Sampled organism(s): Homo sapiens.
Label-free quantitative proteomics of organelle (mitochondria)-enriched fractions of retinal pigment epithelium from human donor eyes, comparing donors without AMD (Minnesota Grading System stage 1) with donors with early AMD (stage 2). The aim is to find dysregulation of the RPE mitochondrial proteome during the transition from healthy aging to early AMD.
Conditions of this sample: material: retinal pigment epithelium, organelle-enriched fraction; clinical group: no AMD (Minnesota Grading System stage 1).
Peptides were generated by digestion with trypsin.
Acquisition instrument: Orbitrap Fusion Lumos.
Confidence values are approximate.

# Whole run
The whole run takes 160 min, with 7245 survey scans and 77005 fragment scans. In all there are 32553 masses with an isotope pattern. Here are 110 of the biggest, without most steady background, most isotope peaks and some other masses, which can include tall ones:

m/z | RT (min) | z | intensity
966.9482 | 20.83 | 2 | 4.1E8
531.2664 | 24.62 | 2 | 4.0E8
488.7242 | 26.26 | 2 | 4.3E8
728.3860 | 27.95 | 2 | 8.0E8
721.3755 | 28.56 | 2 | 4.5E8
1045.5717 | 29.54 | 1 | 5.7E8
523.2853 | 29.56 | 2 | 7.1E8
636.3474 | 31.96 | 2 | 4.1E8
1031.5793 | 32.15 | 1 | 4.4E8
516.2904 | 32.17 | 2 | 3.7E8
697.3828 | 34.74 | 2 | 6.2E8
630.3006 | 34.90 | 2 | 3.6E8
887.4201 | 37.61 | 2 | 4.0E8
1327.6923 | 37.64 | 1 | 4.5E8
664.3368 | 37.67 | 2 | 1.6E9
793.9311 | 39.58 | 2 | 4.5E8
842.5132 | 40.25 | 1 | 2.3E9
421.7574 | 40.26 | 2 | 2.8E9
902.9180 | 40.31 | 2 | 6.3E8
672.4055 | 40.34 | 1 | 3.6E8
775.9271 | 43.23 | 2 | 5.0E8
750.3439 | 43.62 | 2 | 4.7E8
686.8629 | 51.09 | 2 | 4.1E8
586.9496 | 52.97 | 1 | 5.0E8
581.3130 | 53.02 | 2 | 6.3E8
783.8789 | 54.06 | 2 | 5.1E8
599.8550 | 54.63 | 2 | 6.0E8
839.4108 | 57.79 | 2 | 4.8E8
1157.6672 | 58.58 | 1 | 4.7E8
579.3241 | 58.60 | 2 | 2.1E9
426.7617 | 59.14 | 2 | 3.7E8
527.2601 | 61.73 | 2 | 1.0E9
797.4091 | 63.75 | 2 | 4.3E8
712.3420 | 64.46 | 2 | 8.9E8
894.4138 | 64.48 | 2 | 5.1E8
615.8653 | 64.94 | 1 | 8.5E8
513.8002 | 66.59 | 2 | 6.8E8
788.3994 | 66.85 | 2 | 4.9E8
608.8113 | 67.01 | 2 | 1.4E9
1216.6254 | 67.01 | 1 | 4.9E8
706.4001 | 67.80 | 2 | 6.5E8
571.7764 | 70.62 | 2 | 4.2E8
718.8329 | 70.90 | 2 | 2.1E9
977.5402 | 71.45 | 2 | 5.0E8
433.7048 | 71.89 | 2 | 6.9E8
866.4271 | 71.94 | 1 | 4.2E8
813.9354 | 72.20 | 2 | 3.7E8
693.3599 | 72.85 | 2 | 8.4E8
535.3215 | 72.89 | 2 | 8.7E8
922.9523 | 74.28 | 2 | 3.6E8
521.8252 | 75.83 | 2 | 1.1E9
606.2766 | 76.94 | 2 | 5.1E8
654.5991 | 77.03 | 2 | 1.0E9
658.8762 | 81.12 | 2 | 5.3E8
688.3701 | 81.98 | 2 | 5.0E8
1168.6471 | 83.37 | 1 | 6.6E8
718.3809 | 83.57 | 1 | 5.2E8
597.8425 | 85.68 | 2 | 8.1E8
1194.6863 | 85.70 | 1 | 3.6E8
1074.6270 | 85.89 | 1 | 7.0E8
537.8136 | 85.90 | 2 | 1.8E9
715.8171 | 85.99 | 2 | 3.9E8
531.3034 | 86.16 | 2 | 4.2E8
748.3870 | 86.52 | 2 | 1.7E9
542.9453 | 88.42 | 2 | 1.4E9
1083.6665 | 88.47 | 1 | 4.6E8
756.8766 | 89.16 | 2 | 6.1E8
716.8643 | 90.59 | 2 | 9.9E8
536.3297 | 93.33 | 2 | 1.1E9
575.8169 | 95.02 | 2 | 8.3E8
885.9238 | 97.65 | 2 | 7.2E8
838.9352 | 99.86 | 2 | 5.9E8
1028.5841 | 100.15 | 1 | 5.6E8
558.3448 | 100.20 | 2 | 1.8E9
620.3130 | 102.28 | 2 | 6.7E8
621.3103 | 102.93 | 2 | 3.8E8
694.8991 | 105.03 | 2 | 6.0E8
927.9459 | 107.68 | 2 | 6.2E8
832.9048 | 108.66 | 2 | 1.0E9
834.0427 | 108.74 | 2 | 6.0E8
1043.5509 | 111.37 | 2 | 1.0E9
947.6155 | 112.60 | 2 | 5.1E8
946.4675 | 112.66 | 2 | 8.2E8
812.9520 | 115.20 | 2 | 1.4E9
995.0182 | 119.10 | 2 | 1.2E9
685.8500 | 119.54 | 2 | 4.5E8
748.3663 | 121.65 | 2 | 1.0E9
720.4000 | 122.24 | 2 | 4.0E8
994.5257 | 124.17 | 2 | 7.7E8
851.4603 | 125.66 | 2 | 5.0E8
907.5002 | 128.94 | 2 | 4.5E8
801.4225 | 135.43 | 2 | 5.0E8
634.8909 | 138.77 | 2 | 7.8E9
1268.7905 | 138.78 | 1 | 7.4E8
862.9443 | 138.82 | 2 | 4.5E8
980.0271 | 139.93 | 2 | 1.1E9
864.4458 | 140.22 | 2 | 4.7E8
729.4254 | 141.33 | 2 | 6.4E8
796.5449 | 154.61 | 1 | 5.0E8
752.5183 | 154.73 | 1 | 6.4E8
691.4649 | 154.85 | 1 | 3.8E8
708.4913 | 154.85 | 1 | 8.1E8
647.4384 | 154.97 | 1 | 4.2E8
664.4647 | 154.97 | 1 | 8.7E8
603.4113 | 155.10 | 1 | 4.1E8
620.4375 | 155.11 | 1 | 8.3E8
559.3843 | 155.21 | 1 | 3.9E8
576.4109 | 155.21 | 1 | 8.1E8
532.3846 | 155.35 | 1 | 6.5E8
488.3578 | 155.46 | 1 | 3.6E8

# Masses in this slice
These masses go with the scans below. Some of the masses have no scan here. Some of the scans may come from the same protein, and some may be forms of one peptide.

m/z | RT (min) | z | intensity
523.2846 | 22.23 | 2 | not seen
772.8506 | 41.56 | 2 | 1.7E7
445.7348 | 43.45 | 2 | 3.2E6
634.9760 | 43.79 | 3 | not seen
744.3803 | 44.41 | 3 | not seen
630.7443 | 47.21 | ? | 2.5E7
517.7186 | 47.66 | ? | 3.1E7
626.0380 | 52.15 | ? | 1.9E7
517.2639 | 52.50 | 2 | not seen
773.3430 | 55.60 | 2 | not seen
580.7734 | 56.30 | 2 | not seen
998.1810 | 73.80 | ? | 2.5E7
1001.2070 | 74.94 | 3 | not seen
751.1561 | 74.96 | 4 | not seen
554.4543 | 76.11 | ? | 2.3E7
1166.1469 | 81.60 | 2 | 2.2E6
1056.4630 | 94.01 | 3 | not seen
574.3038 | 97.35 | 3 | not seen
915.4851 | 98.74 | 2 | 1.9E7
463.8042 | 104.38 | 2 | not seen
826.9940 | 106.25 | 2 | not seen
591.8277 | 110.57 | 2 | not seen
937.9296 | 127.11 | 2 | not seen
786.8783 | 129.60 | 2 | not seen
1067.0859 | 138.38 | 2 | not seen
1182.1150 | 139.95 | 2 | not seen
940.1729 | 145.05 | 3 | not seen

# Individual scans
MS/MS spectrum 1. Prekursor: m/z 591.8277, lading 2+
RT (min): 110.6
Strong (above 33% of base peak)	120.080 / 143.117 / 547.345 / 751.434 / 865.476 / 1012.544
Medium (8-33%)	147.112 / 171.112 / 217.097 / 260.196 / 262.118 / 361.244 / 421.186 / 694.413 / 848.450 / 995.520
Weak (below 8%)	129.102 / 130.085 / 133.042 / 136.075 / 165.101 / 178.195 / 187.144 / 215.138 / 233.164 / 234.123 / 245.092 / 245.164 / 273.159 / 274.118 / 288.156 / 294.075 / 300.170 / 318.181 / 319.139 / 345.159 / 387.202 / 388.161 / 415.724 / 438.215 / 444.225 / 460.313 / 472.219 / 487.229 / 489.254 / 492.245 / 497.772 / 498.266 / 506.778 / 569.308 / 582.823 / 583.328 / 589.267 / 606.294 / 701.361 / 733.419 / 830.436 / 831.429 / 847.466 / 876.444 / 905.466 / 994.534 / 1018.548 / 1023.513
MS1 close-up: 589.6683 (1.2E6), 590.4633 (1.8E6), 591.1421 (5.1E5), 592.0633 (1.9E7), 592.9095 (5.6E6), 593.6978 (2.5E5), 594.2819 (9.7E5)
Match: GIFNGFSVTLK (99%)
From: Solute carrier family 25 member 3 (SLC25A3, Q00325)
Peaks accounted for:
  120.080 F immonium
  129.102 y1-H2O
  130.085 y1-NH3
  143.117 a2
  147.112 y1
  171.112 b2
  187.144 internal TL-CO
  215.138 internal TL
  234.123 internal FN-CO
  260.196 y2
  262.118 internal FN
  288.156 internal SVT
  300.170 b3-H2O
  318.181 b3
  319.139 internal FNG
  361.244 y3
  460.313 y4
  472.219 b5-NH3
  497.772 y9-H2O^2
  498.266 y9-NH3^2
  506.778 y9^2
  547.345 y5
  582.823 p-H2O^2
  583.328 p-H2O^2+i
  694.413 y6
  733.419 y7-H2O
  751.434 y7
  847.466 y8-H2O
  848.450 y8-NH3
  865.476 y8
  994.534 y9-H2O
  995.520 y9-NH3
  1012.544 y9

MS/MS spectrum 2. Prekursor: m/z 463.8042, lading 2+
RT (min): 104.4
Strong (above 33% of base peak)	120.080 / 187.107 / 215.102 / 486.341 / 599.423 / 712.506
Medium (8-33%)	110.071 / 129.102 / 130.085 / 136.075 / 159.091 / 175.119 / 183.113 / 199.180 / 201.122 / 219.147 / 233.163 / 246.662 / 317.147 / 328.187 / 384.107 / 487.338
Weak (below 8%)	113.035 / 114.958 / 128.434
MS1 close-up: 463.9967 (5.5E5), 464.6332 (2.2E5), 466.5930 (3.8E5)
Match: DVLIVLVR (99%)
From: Protein kinase C beta type (PRKCB, P05771)
Peaks accounted for:
  175.119 y1
  187.107 a2
  215.102 b2
  328.187 b3
  486.341 y4
  599.423 y5
  712.506 y6

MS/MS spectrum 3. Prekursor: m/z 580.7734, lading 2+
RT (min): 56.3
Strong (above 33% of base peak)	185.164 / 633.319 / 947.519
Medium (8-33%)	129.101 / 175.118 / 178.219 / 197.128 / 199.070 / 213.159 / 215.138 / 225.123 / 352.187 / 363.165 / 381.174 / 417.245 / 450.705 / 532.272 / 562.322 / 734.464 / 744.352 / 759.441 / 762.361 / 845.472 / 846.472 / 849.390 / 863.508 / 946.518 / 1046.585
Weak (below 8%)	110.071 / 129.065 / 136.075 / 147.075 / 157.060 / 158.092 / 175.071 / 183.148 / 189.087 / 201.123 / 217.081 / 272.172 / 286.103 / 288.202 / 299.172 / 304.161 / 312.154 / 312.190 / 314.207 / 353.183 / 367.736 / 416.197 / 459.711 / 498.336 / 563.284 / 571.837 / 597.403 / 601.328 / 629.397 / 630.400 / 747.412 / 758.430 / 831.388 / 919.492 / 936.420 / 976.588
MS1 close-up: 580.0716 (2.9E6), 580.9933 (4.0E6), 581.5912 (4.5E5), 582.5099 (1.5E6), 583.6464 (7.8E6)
Match: [Gln->pyro-Glu]-QLSSETDLER (99%)
From: Wolframin (WFS1, O76024)
Peaks accounted for:
  158.092 y1-NH3
  175.118 y1
  197.128 a2
  225.123 b2
  304.161 y2
  312.154 b3
  381.174 b4-H2O
  416.197 y7-H2O^2
  417.245 y3
  459.711 y8-H2O^2
  532.272 y4
  633.319 y5
  744.352 y6-H2O
  762.361 y6
  831.388 y7-H2O
  849.390 y7
  936.420 y8
Further peaks fit a co-eluting peptide: IVTSEEVIIR [z=2] - b2 213.159, y2 288.202, b3 314.207, y5 629.397, y7 845.472, y8 946.518

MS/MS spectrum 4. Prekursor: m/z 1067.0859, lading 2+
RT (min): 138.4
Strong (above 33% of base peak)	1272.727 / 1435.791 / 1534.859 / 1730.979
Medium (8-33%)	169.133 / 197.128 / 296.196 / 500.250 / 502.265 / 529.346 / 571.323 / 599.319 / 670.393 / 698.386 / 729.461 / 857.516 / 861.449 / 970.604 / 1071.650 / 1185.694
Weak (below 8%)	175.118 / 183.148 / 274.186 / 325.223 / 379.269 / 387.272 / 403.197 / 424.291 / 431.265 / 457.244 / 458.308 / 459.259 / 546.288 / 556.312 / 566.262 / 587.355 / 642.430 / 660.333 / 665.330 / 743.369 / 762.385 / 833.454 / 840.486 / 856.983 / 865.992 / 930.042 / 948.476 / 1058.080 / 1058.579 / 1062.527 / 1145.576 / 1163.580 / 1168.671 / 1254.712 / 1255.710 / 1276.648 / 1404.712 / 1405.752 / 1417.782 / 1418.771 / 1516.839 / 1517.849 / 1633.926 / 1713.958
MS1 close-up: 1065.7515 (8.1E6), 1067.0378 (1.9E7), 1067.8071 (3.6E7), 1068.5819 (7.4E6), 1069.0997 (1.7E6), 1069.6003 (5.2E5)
Match: [Gln->pyro-Glu]-QYKPVVYSNTIQSLAAIVR (99%)
From: Guanine nucleotide-binding protein G(o) subunit alpha (GNAO1, P09471)
Peaks accounted for:
  169.133 internal PV-CO
  175.118 y1
  197.128 internal PV
  274.186 y2
  296.196 internal PVV
  325.223 internal KPV
  387.272 y3
  403.197 b3
  424.291 internal KPVV
  457.244 internal NTIQ
  458.308 y4
  459.259 internal PVVY
  500.250 b4
  529.346 y5
  571.323 a5
  599.319 b5
  642.430 y6
  660.333 internal PVVYSN
  670.393 a6
  698.386 b6
  729.461 y7
  833.454 a7
  840.486 y8-NH3
  856.983 y16-H2O^2
  857.516 y8
  861.449 b7
  865.992 y16^2
  930.042 y17^2
  948.476 b8
  970.604 y9
  1058.080 p-H2O^2
  1058.579 p-NH3^2
  1062.527 b9
  1071.650 y10
  1163.580 b10
  1168.671 y11-NH3
  1185.694 y11
  1254.712 y12-H2O
  1255.710 y12-NH3
  1272.727 y12
  1276.648 b11
  1404.712 b12
  1417.782 y13-H2O
  1418.771 y13-NH3
  1435.791 y13
  1516.839 y14-H2O
  1517.849 y14-H2O+i
  1534.859 y14
  1633.926 y15
  1713.958 y16-NH3
  1730.979 y16

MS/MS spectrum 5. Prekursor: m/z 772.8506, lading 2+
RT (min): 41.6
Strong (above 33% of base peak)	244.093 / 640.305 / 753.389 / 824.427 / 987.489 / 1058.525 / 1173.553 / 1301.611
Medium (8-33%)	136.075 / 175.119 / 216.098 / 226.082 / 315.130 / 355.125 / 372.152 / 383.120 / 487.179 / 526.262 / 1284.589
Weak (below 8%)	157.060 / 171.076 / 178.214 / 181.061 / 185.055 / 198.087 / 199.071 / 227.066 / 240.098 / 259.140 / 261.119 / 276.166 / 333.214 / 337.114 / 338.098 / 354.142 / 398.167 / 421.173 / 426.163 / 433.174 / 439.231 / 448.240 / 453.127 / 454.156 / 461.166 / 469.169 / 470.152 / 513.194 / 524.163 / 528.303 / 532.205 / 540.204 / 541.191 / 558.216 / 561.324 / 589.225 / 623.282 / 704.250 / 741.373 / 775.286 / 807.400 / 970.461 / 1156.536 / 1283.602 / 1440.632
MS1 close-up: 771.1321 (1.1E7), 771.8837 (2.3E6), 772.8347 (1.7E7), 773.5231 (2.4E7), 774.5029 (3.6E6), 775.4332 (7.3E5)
Match: NEQDAYAINSYTR (99%)
From: Acetyl-CoA acetyltransferase, mitochondrial (ACAT1, P24752)
Peaks accounted for:
  136.075 Y immonium
  175.119 y1
  216.098 a2
  226.082 b2-H2O
  227.066 b2-NH3
  244.093 b2
  259.140 y2-NH3
  276.166 y2
  315.130 internal QDA
  354.142 b3-H2O
  355.125 b3-NH3
  372.152 b3
  421.173 internal DAYA
  439.231 y3
  469.169 b4-H2O
  470.152 b4-NH3
  487.179 b4
  526.262 y4
  540.204 b5-H2O
  541.191 b5-NH3
  558.216 b5
  623.282 y5-NH3
  640.305 y5
  704.250 b6-NH3
  753.389 y6
  775.286 b7-NH3
  807.400 y7-NH3
  824.427 y7
  970.461 y8-NH3
  987.489 y8
  1058.525 y9
  1156.536 y10-NH3
  1173.553 y10
  1283.602 y11-H2O
  1284.589 y11-NH3
  1301.611 y11

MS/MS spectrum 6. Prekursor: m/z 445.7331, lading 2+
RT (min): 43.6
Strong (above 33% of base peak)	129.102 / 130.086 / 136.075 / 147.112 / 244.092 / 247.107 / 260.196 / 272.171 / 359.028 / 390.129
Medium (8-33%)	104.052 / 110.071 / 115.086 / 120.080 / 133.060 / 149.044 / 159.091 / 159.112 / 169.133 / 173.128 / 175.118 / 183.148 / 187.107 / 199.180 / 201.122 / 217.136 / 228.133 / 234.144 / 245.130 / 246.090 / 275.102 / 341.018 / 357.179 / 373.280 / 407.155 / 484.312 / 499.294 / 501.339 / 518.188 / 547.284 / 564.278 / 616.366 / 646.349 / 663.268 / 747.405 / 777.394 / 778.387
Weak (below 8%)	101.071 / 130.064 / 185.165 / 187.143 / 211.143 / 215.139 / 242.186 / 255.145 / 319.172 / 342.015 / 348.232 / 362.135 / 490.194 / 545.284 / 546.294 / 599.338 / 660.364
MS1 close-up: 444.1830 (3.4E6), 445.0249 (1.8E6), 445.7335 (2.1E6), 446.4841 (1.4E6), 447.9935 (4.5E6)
Match: [Glu->pyro-Glu]-EYDQLLK (75%)
From: B-cell receptor-associated protein 29 (BCAP29, Q9UHQ4), if the peptide is right
Peaks accounted for:
  101.071 Q immonium
  129.102 y1-H2O
  130.086 y1-NH3
  136.075 Y immonium
  147.112 y1
  242.186 y2-H2O
  247.107 a2
  260.196 y2
  275.102 b2
  357.179 internal DQL
  362.135 a3
  373.280 y3
  390.129 b3
  407.155 internal YDQ
  484.312 y4-NH3
  490.194 a4
  501.339 y4
  518.188 b4
  599.338 y5-NH3
  616.366 y5

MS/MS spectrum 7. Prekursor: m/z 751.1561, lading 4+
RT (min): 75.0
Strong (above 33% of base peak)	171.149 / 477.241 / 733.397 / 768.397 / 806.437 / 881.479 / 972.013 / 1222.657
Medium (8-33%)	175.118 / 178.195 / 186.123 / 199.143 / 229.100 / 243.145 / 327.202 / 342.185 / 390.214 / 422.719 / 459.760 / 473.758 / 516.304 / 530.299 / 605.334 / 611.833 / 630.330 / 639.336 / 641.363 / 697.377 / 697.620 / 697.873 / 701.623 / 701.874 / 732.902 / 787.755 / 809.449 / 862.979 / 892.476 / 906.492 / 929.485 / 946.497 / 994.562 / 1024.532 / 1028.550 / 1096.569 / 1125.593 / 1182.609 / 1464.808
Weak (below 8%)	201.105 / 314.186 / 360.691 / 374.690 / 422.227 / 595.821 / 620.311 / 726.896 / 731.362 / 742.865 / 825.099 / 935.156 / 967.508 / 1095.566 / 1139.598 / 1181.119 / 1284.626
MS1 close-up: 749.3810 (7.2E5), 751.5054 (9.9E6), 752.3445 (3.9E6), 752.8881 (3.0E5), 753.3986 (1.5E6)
Match: VVQGKEPAHLMSLFGGKPMIIYKGGTSR (99%)
From: Gelsolin (GSN, P06396)
Peaks accounted for:
  171.149 a2
  175.118 y1
  186.123 internal GK
  199.143 b2
  201.105 internal PM-CO
  229.100 internal PM
  243.145 internal GGK
  327.202 b3
  342.185 internal PMI
  390.214 internal FGGK
  473.758 b9^2
  477.241 y5
  530.299 b10^2
  595.821 b11^2
  605.334 y6
  611.833 y11^2
  630.330 b12-H2O^2
  639.336 b12^2
  641.363 b6
  701.623 y26^4
  701.874 y26^4+i
  732.902 y14^2
  733.397 y14^2+i
  768.397 y7
  787.755 y22^3
  806.437 y15^2
  809.449 b8
  862.979 y16^2
  881.479 y8
  892.476 y25^3
  906.492 y17^2
  929.485 b9-NH3
  935.156 y26^3
  946.497 b9
  972.013 y18^2
  994.562 y9
  1028.550 y19^2
  1125.593 y10
  1181.119 y22^2
  1222.657 y11
  1464.808 y14

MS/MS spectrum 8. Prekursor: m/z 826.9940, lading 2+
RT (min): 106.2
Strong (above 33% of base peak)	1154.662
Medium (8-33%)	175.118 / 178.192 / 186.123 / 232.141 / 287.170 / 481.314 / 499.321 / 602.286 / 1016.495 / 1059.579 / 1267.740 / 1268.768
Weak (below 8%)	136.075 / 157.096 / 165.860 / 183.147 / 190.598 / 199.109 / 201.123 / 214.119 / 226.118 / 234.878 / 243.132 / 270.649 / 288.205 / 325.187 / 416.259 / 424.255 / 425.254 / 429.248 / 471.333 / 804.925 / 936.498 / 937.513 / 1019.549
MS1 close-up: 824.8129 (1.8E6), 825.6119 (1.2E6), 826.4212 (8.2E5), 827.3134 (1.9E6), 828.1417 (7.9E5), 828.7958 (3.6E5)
Match: VTGKIPAWLQGTLLR (90%)
From: Beta,beta-carotene 15,15'-dioxygenase (BCO1, Q9HAY6)
Peaks accounted for:
  175.118 y1
  186.123 internal GK
  201.123 b2
  287.170 internal TGK
  288.205 y2
  481.314 b5-H2O
  499.321 b5
  1154.662 y10
  1267.740 y11

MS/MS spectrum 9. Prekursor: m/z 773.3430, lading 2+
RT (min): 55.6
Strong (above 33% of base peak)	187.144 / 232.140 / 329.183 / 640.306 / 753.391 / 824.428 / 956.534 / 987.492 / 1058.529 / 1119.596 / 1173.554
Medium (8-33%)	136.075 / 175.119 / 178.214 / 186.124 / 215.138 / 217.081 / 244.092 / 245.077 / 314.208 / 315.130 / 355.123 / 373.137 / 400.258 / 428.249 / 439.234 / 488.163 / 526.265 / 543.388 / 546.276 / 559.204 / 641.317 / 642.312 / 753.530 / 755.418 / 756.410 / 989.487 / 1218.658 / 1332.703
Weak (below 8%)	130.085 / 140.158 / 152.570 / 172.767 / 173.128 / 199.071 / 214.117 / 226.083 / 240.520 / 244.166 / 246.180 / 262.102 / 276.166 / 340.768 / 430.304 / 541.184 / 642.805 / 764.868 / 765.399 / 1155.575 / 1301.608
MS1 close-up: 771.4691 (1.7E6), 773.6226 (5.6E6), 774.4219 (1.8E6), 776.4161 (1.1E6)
Against scan 5, the neutral mass is about 0.98 Da heavier. Recurring here: scan 5's y4, y5, y6, y7, y8, y9, y10 and y11. Shifted by that mass: scan 5's b2 to 245.077, b3 to 373.137, b4 to 488.163, b5 to 559.204.
Match: N[Deamidated]EQDAYAINSYTR (95%)
From: Acetyl-CoA acetyltransferase, mitochondrial (ACAT1, P24752)
Peaks accounted for:
  136.075 Y immonium
  175.119 y1
  217.081 a2
  244.092 internal QD
  245.077 b2
  276.166 y2
  315.130 internal QDA
  355.123 b3-H2O
  373.137 b3
  439.234 y3
  488.163 b4
  526.265 y4
  541.184 b5-H2O
  559.204 b5
  640.306 y5
  642.312 y11-H2O^2
  642.805 y11-NH3^2
  753.391 y6
  824.428 y7
  987.492 y8
  1058.529 y9
  1173.554 y10
  1301.608 y11

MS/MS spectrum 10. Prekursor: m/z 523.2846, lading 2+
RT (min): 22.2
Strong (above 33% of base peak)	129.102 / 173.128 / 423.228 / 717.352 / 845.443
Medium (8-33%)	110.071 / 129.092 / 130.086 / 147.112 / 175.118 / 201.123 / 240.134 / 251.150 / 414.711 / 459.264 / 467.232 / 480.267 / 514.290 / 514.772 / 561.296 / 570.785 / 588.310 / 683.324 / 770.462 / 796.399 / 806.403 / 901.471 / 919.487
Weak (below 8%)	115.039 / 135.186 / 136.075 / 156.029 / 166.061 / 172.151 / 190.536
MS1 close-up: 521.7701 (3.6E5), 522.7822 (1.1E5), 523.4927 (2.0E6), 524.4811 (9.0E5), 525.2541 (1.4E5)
Match: SLKEEGVQR (95%)
From: Alpha-taxilin (TXLNA, P40222)
Peaks accounted for:
  173.128 a2
  175.118 y1
  201.123 b2
  414.711 y7-NH3^2
  423.228 y7^2
  459.264 y4
  514.772 p-NH3^2
  588.310 y5
  717.352 y6
  845.443 y7

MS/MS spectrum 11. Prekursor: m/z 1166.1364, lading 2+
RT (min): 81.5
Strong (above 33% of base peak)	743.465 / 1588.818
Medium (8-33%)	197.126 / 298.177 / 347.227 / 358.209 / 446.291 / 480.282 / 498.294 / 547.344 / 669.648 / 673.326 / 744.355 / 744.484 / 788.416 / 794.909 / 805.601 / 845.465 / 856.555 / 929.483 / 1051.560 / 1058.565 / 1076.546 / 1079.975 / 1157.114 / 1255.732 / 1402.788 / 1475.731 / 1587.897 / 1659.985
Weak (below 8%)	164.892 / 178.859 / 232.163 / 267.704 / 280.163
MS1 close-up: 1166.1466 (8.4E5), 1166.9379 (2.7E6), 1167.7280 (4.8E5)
Match: SKAAWEAGKFGNEVIPVTVTVK (99%)
From: Acetyl-CoA acetyltransferase, mitochondrial (ACAT1, P24752)
Peaks accounted for:
  197.126 internal PV
  280.163 internal PVT-H2O
  298.177 internal PVT
  347.227 y3
  358.209 b4
  446.291 y4
  498.294 internal PVTVT
  547.344 y5
  673.326 b6
  743.465 y7
  744.355 b7
  794.909 b15^2
  856.555 y8
  929.483 b9
  1058.565 y20^2
  1076.546 b10
  1157.114 p-H2O^2
  1255.732 y12
  1402.788 y13
  1475.731 b14
  1587.897 y15
  1588.818 b15

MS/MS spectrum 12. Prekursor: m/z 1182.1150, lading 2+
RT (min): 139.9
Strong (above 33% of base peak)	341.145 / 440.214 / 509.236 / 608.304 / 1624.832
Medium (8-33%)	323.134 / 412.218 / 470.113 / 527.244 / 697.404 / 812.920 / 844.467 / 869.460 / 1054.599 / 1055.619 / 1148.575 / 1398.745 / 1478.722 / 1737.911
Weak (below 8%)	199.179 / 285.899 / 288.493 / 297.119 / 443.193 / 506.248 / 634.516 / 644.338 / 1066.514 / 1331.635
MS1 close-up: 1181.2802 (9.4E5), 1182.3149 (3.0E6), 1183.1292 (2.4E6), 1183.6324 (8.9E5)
Match: [Gln->pyro-Glu]-QTQVSVLPEGGETPLFKQFFK (90%)
From: Gelsolin (GSN, P06396)
Peaks accounted for:
  323.134 b3-H2O
  341.145 b3
  412.218 a4
  440.214 b4
  509.236 b5-H2O
  527.244 b5
  608.304 b6-H2O
  697.404 y5
  812.920 y14^2
  844.467 y6
  869.460 y15^2
  1054.599 y8
  1398.745 y12
  1624.832 y14
  1737.911 y15

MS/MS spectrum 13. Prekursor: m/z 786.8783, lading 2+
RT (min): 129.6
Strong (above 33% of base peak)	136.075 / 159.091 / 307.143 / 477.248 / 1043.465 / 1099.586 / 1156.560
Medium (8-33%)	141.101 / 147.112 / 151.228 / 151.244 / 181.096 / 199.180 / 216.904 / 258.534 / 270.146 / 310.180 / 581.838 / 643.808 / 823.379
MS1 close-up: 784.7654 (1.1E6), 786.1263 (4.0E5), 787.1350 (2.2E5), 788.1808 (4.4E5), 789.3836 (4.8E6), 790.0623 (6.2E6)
Match: APTFLGYSMQGLC[Carbamidomethyl]K (99%)
From: Solute carrier family 25 member 3 (SLC25A3, Q00325)
Peaks accounted for:
  136.075 Y immonium
  141.101 a2
  147.112 y1
  270.146 b3
  307.143 y2
  477.248 y4
  823.379 y7
  1043.465 y9
  1156.560 y10

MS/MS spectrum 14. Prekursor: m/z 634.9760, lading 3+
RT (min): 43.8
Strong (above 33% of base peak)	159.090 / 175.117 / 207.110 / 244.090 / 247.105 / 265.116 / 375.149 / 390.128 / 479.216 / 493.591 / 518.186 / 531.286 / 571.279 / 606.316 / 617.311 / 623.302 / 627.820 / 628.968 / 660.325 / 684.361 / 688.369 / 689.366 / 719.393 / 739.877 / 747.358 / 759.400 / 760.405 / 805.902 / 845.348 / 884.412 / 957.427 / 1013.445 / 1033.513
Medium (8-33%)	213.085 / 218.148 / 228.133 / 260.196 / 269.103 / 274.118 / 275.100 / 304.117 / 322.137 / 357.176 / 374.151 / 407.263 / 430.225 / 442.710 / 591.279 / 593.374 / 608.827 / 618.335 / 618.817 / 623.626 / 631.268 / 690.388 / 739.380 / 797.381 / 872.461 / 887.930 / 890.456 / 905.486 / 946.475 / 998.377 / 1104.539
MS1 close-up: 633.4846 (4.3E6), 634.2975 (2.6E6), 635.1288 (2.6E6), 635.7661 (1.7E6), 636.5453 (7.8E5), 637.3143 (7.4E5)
Match: EYDQLLKEHSELQDR (99%)
From: B-cell receptor-associated protein 29 (BCAP29, Q9UHQ4)
Peaks accounted for:
  175.117 y1
  244.090 internal DQ
  265.116 a2
  275.100 b2-H2O
  357.176 internal DQL
  390.128 b3-H2O
  442.710 y7^2
  518.186 b4-H2O
  531.286 y4
  571.279 y9^2
  618.817 y10-H2O^2
  627.820 y10^2
  628.968 p-H2O^3
  631.268 b5-H2O
  660.325 y5
  684.361 y11^2
  739.380 y12-H2O^2
  739.877 y12-NH3^2
  747.358 y6
  797.381 y13-NH3^2
  805.902 y13^2
  884.412 y7
  890.456 b7
  1013.445 y8

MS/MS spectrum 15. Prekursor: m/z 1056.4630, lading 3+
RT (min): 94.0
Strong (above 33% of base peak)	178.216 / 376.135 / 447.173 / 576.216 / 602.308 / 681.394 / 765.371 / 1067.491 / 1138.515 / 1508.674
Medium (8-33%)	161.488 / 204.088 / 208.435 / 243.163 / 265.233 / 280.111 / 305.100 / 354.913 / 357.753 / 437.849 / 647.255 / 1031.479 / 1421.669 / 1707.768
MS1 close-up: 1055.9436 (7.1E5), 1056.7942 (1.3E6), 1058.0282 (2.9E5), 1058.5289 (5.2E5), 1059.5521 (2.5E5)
Match: [Acetyl]-MMAAEAGSEEGGPVTAGAGGGGAAAGSSAYPAVC[Carbamidomethyl]R (90%)
From: Ras GTPase-activating protein 1 (RASA1, P20936)
Peaks accounted for:
  305.100 b2
  376.135 b3
  447.173 b4
  576.216 b5
  602.308 y5
  647.255 b6
  765.371 y6
  1031.479 y24^2
  1067.491 y10
  1138.515 y11
  1508.674 y17
  1707.768 y20

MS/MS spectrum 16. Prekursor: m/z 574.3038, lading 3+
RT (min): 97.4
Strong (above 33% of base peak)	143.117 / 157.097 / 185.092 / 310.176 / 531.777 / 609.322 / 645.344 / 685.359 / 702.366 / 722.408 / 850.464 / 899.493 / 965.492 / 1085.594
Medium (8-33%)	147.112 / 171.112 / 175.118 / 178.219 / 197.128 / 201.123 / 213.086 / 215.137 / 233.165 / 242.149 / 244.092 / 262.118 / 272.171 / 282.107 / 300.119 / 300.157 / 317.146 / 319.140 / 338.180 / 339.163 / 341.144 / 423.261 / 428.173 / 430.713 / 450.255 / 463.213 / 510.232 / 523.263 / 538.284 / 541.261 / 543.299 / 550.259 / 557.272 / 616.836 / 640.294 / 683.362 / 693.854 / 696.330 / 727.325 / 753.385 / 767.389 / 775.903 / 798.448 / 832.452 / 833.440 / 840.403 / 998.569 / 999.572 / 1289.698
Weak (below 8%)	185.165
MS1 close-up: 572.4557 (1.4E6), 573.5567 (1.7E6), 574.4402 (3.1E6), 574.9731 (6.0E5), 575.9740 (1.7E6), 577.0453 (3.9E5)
Compared with scan 1, this peptide measures about 538.25 Da heavier. Recurring here: scan 1's b2. Shifted by that mass: scan 1's y1 to 685.359 (y6 here), y2 to 798.448 (y7 here), y3 to 899.493 (y8 here), y4 to 998.569 (y9 here), y5 to 1085.594 (y10 here).
Match: GIFNGFSVTLKED[Dehydrated]GVR (75%); alternatively GIFNGFSVTLKE[Dehydrated]DGVR (10%)
Same sequence; the site is what is uncertain.
From: Solute carrier family 25 member 3 (SLC25A3, Q00325)
Peaks accounted for, taking the likeliest candidate:
  143.117 a2
  171.112 b2
  175.118 y1
  319.140 internal FNG
  450.255 y8^2
  543.299 y10^2
  557.272 y5
  616.836 y11^2
  645.344 y12^2
  685.359 y6
  693.854 y13-NH3^2
  702.366 y13^2
  767.389 y14-NH3^2
  775.903 y14^2
  798.448 y7
  832.452 y15^2
  899.493 y8
  998.569 y9
  999.572 y9+i
  1085.594 y10
  1289.698 y12

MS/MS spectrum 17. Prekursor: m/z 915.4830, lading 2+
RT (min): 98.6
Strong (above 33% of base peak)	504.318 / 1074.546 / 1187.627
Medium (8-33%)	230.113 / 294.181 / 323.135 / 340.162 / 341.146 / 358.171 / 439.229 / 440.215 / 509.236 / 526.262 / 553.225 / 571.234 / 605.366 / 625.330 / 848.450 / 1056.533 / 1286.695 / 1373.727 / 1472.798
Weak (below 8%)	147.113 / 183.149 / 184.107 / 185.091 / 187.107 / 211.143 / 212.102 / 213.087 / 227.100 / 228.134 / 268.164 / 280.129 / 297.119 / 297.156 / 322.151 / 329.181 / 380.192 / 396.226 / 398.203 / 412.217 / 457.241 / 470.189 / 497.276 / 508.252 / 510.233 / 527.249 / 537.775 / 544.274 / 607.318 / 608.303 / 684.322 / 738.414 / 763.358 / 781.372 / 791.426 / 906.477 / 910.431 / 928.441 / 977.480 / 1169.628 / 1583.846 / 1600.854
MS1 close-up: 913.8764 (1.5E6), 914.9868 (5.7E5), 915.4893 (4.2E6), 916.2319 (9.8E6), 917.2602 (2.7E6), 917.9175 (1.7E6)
Match: QTQVSVLPEGGETPLFK (99%)
From: Gelsolin (GSN, P06396)
Peaks accounted for:
  147.113 y1
  183.149 internal LP-CO
  187.107 internal VS
  211.143 internal LP
  212.102 b2-H2O
  213.087 b2-NH3
  227.100 internal PE
  228.134 internal QV
  230.113 b2
  294.181 y2
  329.181 internal TQV
  340.162 b3-H2O
  341.146 b3-NH3
  358.171 b3
  439.229 b4-H2O
  440.215 b4-NH3
  457.241 b4
  470.189 internal PEGGE
  504.318 y4
  526.262 b5-H2O
  527.249 b5-NH3
  537.775 y10^2
  544.274 b5
  571.234 internal PEGGET
  605.366 y5
  625.330 b6-H2O
  738.414 b7-H2O
  791.426 y7
  848.450 y8
  906.477 p-H2O^2
  1056.533 y10-H2O
  1074.546 y10
  1169.628 y11-H2O
  1187.627 y11
  1286.695 y12
  1373.727 y13
  1472.798 y14
  1600.854 y15

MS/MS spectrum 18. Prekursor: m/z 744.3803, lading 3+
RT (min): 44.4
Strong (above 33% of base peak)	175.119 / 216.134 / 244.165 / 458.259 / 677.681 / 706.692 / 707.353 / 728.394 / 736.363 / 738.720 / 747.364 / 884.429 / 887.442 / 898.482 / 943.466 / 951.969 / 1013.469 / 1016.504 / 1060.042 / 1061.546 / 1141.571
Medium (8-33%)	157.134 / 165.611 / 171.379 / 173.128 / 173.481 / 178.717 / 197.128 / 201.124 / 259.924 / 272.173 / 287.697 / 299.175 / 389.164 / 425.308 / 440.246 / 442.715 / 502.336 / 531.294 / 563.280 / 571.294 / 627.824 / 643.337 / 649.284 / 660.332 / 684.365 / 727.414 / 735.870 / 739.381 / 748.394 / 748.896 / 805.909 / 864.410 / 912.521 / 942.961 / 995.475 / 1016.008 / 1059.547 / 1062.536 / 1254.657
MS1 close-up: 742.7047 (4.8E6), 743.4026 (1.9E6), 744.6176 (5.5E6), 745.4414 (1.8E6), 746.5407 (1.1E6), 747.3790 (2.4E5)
Compared with scan 14, the neutral mass is about 328.21 Da heavier. Shared peaks include that scan's y5, y6, y7, y7^2, y9^2, y10^2, y11^2 and y13^2.
Match: LSKEYDQLLKEHSELQDR (99%)
From: B-cell receptor-associated protein 29 (BCAP29, Q9UHQ4)
Peaks accounted for:
  173.128 a2
  175.119 y1
  201.124 b2
  216.134 internal SK
  440.246 b4-H2O
  442.715 y7^2
  458.259 b4
  531.294 y4
  571.294 y9^2
  627.824 y10^2
  660.332 y5
  677.681 y16^3
  684.365 y11^2
  706.692 y17^3
  736.363 b6
  738.720 p-NH3^3
  739.381 y12-H2O^2
  747.364 y6
  748.394 y12^2
  748.896 y12^2+i
  805.909 y13^2
  864.410 b7
  884.429 y7
  887.442 y14^2
  898.482 b15-H2O^2
  942.961 y15-H2O^2
  943.466 y15-NH3^2
  951.969 y15^2
  1013.469 y8
  1016.008 y16^2
  1016.504 y16^2+i
  1059.547 y17^2
  1060.042 y17^2+i
  1141.571 y9
  1254.657 y10

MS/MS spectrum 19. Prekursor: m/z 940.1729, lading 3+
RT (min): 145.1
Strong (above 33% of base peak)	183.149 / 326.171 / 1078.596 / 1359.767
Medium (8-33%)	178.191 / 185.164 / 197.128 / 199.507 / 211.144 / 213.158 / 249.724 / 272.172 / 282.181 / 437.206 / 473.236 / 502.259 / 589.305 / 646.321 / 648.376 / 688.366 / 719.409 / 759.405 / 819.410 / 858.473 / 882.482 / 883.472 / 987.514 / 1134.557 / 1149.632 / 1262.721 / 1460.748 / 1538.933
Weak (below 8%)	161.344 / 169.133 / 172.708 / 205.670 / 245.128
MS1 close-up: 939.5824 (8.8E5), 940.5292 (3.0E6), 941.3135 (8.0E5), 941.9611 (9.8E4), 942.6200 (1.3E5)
Match: IVAFADAAVEPIDFPIAPVYAASMVLK (90%)
From: Acetyl-CoA acetyltransferase, mitochondrial (ACAT1, P24752)
Peaks accounted for:
  169.133 internal PV-CO
  183.149 internal PI-CO
  185.164 a2
  197.128 internal PV
  211.144 internal PI
  213.158 b2
  245.128 internal FP
  282.181 internal PIA
  326.171 internal VEP
  473.236 internal PIDF
  648.376 y6
  688.366 b7
  719.409 y7
  759.405 b8
  858.473 b9
  882.482 y8
  987.514 b10
  1078.596 y10
  1149.632 y11
  1262.721 y12
  1359.767 y13

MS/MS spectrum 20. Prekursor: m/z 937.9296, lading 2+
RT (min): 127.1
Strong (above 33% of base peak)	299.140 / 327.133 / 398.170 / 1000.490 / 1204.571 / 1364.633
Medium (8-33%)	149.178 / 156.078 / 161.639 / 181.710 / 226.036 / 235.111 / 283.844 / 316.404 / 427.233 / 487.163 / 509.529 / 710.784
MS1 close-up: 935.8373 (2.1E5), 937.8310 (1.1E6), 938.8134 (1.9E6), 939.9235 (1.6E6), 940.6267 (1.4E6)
Match: YYALC[Carbamidomethyl]GFGGVLSC[Carbamidomethyl]GLTH (90%)
From: a variant or close relative of Solute carrier family 25 member 3 (SLC25A3, Q00325)
Peaks accounted for:
  156.078 y1
  299.140 a2
  327.133 b2
  398.170 b3
  427.233 y4
  1000.490 y10
  1204.571 y12
  1364.633 y13

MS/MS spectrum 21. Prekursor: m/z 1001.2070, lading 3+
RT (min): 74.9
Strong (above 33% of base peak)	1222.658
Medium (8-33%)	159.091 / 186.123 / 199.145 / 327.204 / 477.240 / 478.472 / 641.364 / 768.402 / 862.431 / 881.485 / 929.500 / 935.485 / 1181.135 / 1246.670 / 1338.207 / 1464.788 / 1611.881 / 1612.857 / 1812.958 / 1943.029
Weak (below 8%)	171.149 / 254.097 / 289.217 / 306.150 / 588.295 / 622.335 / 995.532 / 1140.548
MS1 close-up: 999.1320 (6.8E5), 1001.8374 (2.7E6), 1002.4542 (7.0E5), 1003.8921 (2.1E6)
The same neutral mass as scan 7, at another charge and at about the same time. Recurring here: scan 7's b3, b6, y5, y7, y8, y11, y14 and y22^2.
Match: VVQGKEPAHLMSLFGGKPMIIYKGGTSR (90%)
From: Gelsolin (GSN, P06396)
Peaks accounted for:
  171.149 a2
  186.123 internal GK
  199.145 b2
  327.204 b3
  477.240 y5
  641.364 b6
  768.402 y7
  881.485 y8
  995.532 p-NH3^3
  1181.135 y22^2
  1222.658 y11
  1338.207 y25^2
  1464.788 y14
  1611.881 y15
  1943.029 y18

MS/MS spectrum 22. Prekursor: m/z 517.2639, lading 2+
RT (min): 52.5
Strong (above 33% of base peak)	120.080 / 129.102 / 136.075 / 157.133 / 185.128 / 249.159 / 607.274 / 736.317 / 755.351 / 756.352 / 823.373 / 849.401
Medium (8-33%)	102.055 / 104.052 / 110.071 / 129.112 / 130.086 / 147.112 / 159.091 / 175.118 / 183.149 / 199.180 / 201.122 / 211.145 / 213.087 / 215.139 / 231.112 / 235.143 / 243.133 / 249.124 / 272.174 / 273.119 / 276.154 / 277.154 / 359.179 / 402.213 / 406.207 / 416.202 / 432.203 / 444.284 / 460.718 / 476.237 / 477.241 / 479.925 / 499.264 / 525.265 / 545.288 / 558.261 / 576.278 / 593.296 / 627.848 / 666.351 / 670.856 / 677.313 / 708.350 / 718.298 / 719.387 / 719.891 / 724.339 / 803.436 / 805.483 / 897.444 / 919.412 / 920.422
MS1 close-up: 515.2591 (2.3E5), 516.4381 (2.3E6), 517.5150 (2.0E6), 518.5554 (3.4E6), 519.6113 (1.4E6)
Match: ALLEMAEEK (99%)
From: Alpha-taxilin (TXLNA, P40222)
Peaks accounted for:
  102.055 E immonium
  104.052 M immonium
  129.102 y1-H2O
  130.086 y1-NH3
  147.112 y1
  157.133 a2
  185.128 b2
  276.154 y2
  416.202 y7-H2O^2
  476.237 y4
  607.274 y5
  718.298 y6-H2O
  736.317 y6
  849.401 y7

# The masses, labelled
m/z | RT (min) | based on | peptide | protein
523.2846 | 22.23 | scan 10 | SLKEEGVQR | TXLNA
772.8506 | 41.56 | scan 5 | NEQDAYAINSYTR | ACAT1
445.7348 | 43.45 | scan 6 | [Glu->pyro-Glu]-EYDQLLK (uncertain) | BCAP29, if the peptide is right
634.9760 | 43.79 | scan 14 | EYDQLLKEHSELQDR | BCAP29
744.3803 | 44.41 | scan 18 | LSKEYDQLLKEHSELQDR | BCAP29
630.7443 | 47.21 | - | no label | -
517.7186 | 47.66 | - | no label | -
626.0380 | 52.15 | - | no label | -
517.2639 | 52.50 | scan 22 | ALLEMAEEK | TXLNA
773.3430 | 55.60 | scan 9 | N[Deamidated]EQDAYAINSYTR | ACAT1
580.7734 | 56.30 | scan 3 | [Gln->pyro-Glu]-QLSSETDLER | WFS1
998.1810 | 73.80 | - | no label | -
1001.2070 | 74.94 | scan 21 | VVQGKEPAHLMSLFGGKPMIIYKGGTSR | GSN
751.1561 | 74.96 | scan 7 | VVQGKEPAHLMSLFGGKPMIIYKGGTSR | GSN
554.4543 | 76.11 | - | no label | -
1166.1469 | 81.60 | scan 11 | SKAAWEAGKFGNEVIPVTVTVK | ACAT1
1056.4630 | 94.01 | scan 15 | [Acetyl]-MMAAEAGSEEGGPVTAGAGGGGAAAGSSAYPAVC[Carbamidomethyl]R | RASA1
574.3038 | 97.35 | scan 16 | GIFNGFSVTLKED[Dehydrated]GVR (site uncertain) | SLC25A3
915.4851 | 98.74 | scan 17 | QTQVSVLPEGGETPLFK | GSN
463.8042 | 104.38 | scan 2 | DVLIVLVR | PRKCB
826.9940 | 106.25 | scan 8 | VTGKIPAWLQGTLLR | BCO1
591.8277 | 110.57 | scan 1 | GIFNGFSVTLK | SLC25A3
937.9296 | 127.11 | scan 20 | YYALC[Carbamidomethyl]GFGGVLSC[Carbamidomethyl]GLTH | a variant or close relative of SLC25A3
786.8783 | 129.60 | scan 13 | APTFLGYSMQGLC[Carbamidomethyl]K | SLC25A3
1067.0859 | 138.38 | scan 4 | [Gln->pyro-Glu]-QYKPVVYSNTIQSLAAIVR | GNAO1
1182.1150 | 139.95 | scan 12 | [Gln->pyro-Glu]-QTQVSVLPEGGETPLFKQFFK | GSN
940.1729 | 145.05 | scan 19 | IVAFADAAVEPIDFPIAPVYAASMVLK | ACAT1

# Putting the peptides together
- Scans 1, 13, 16 and 20: 4 peptides of Solute carrier family 25 member 3 (SLC25A3, Q00325) or of its close relatives.
- Scans 5, 9, 11 and 19: 3 peptides of Acetyl-CoA acetyltransferase, mitochondrial (ACAT1, P24752). These scans cover residues 209-243 and 312-338 of its 427 residues.
- Scans 7, 12, 17 and 21: 3 peptides of Gelsolin (GSN, P06396). These scans cover residues 374-394 and 526-553 of its 782 residues.
- Scans 10 and 22: 2 peptides of Alpha-taxilin (TXLNA, P40222). These scans cover residues 254-262 and 442-450 of its 546 residues.
- Scans 14 and 18: 2 peptides of B-cell receptor-associated protein 29 (BCAP29, Q9UHQ4). These scans cover residues 215-232 of its 241 residues. Scan 6 may belong here too.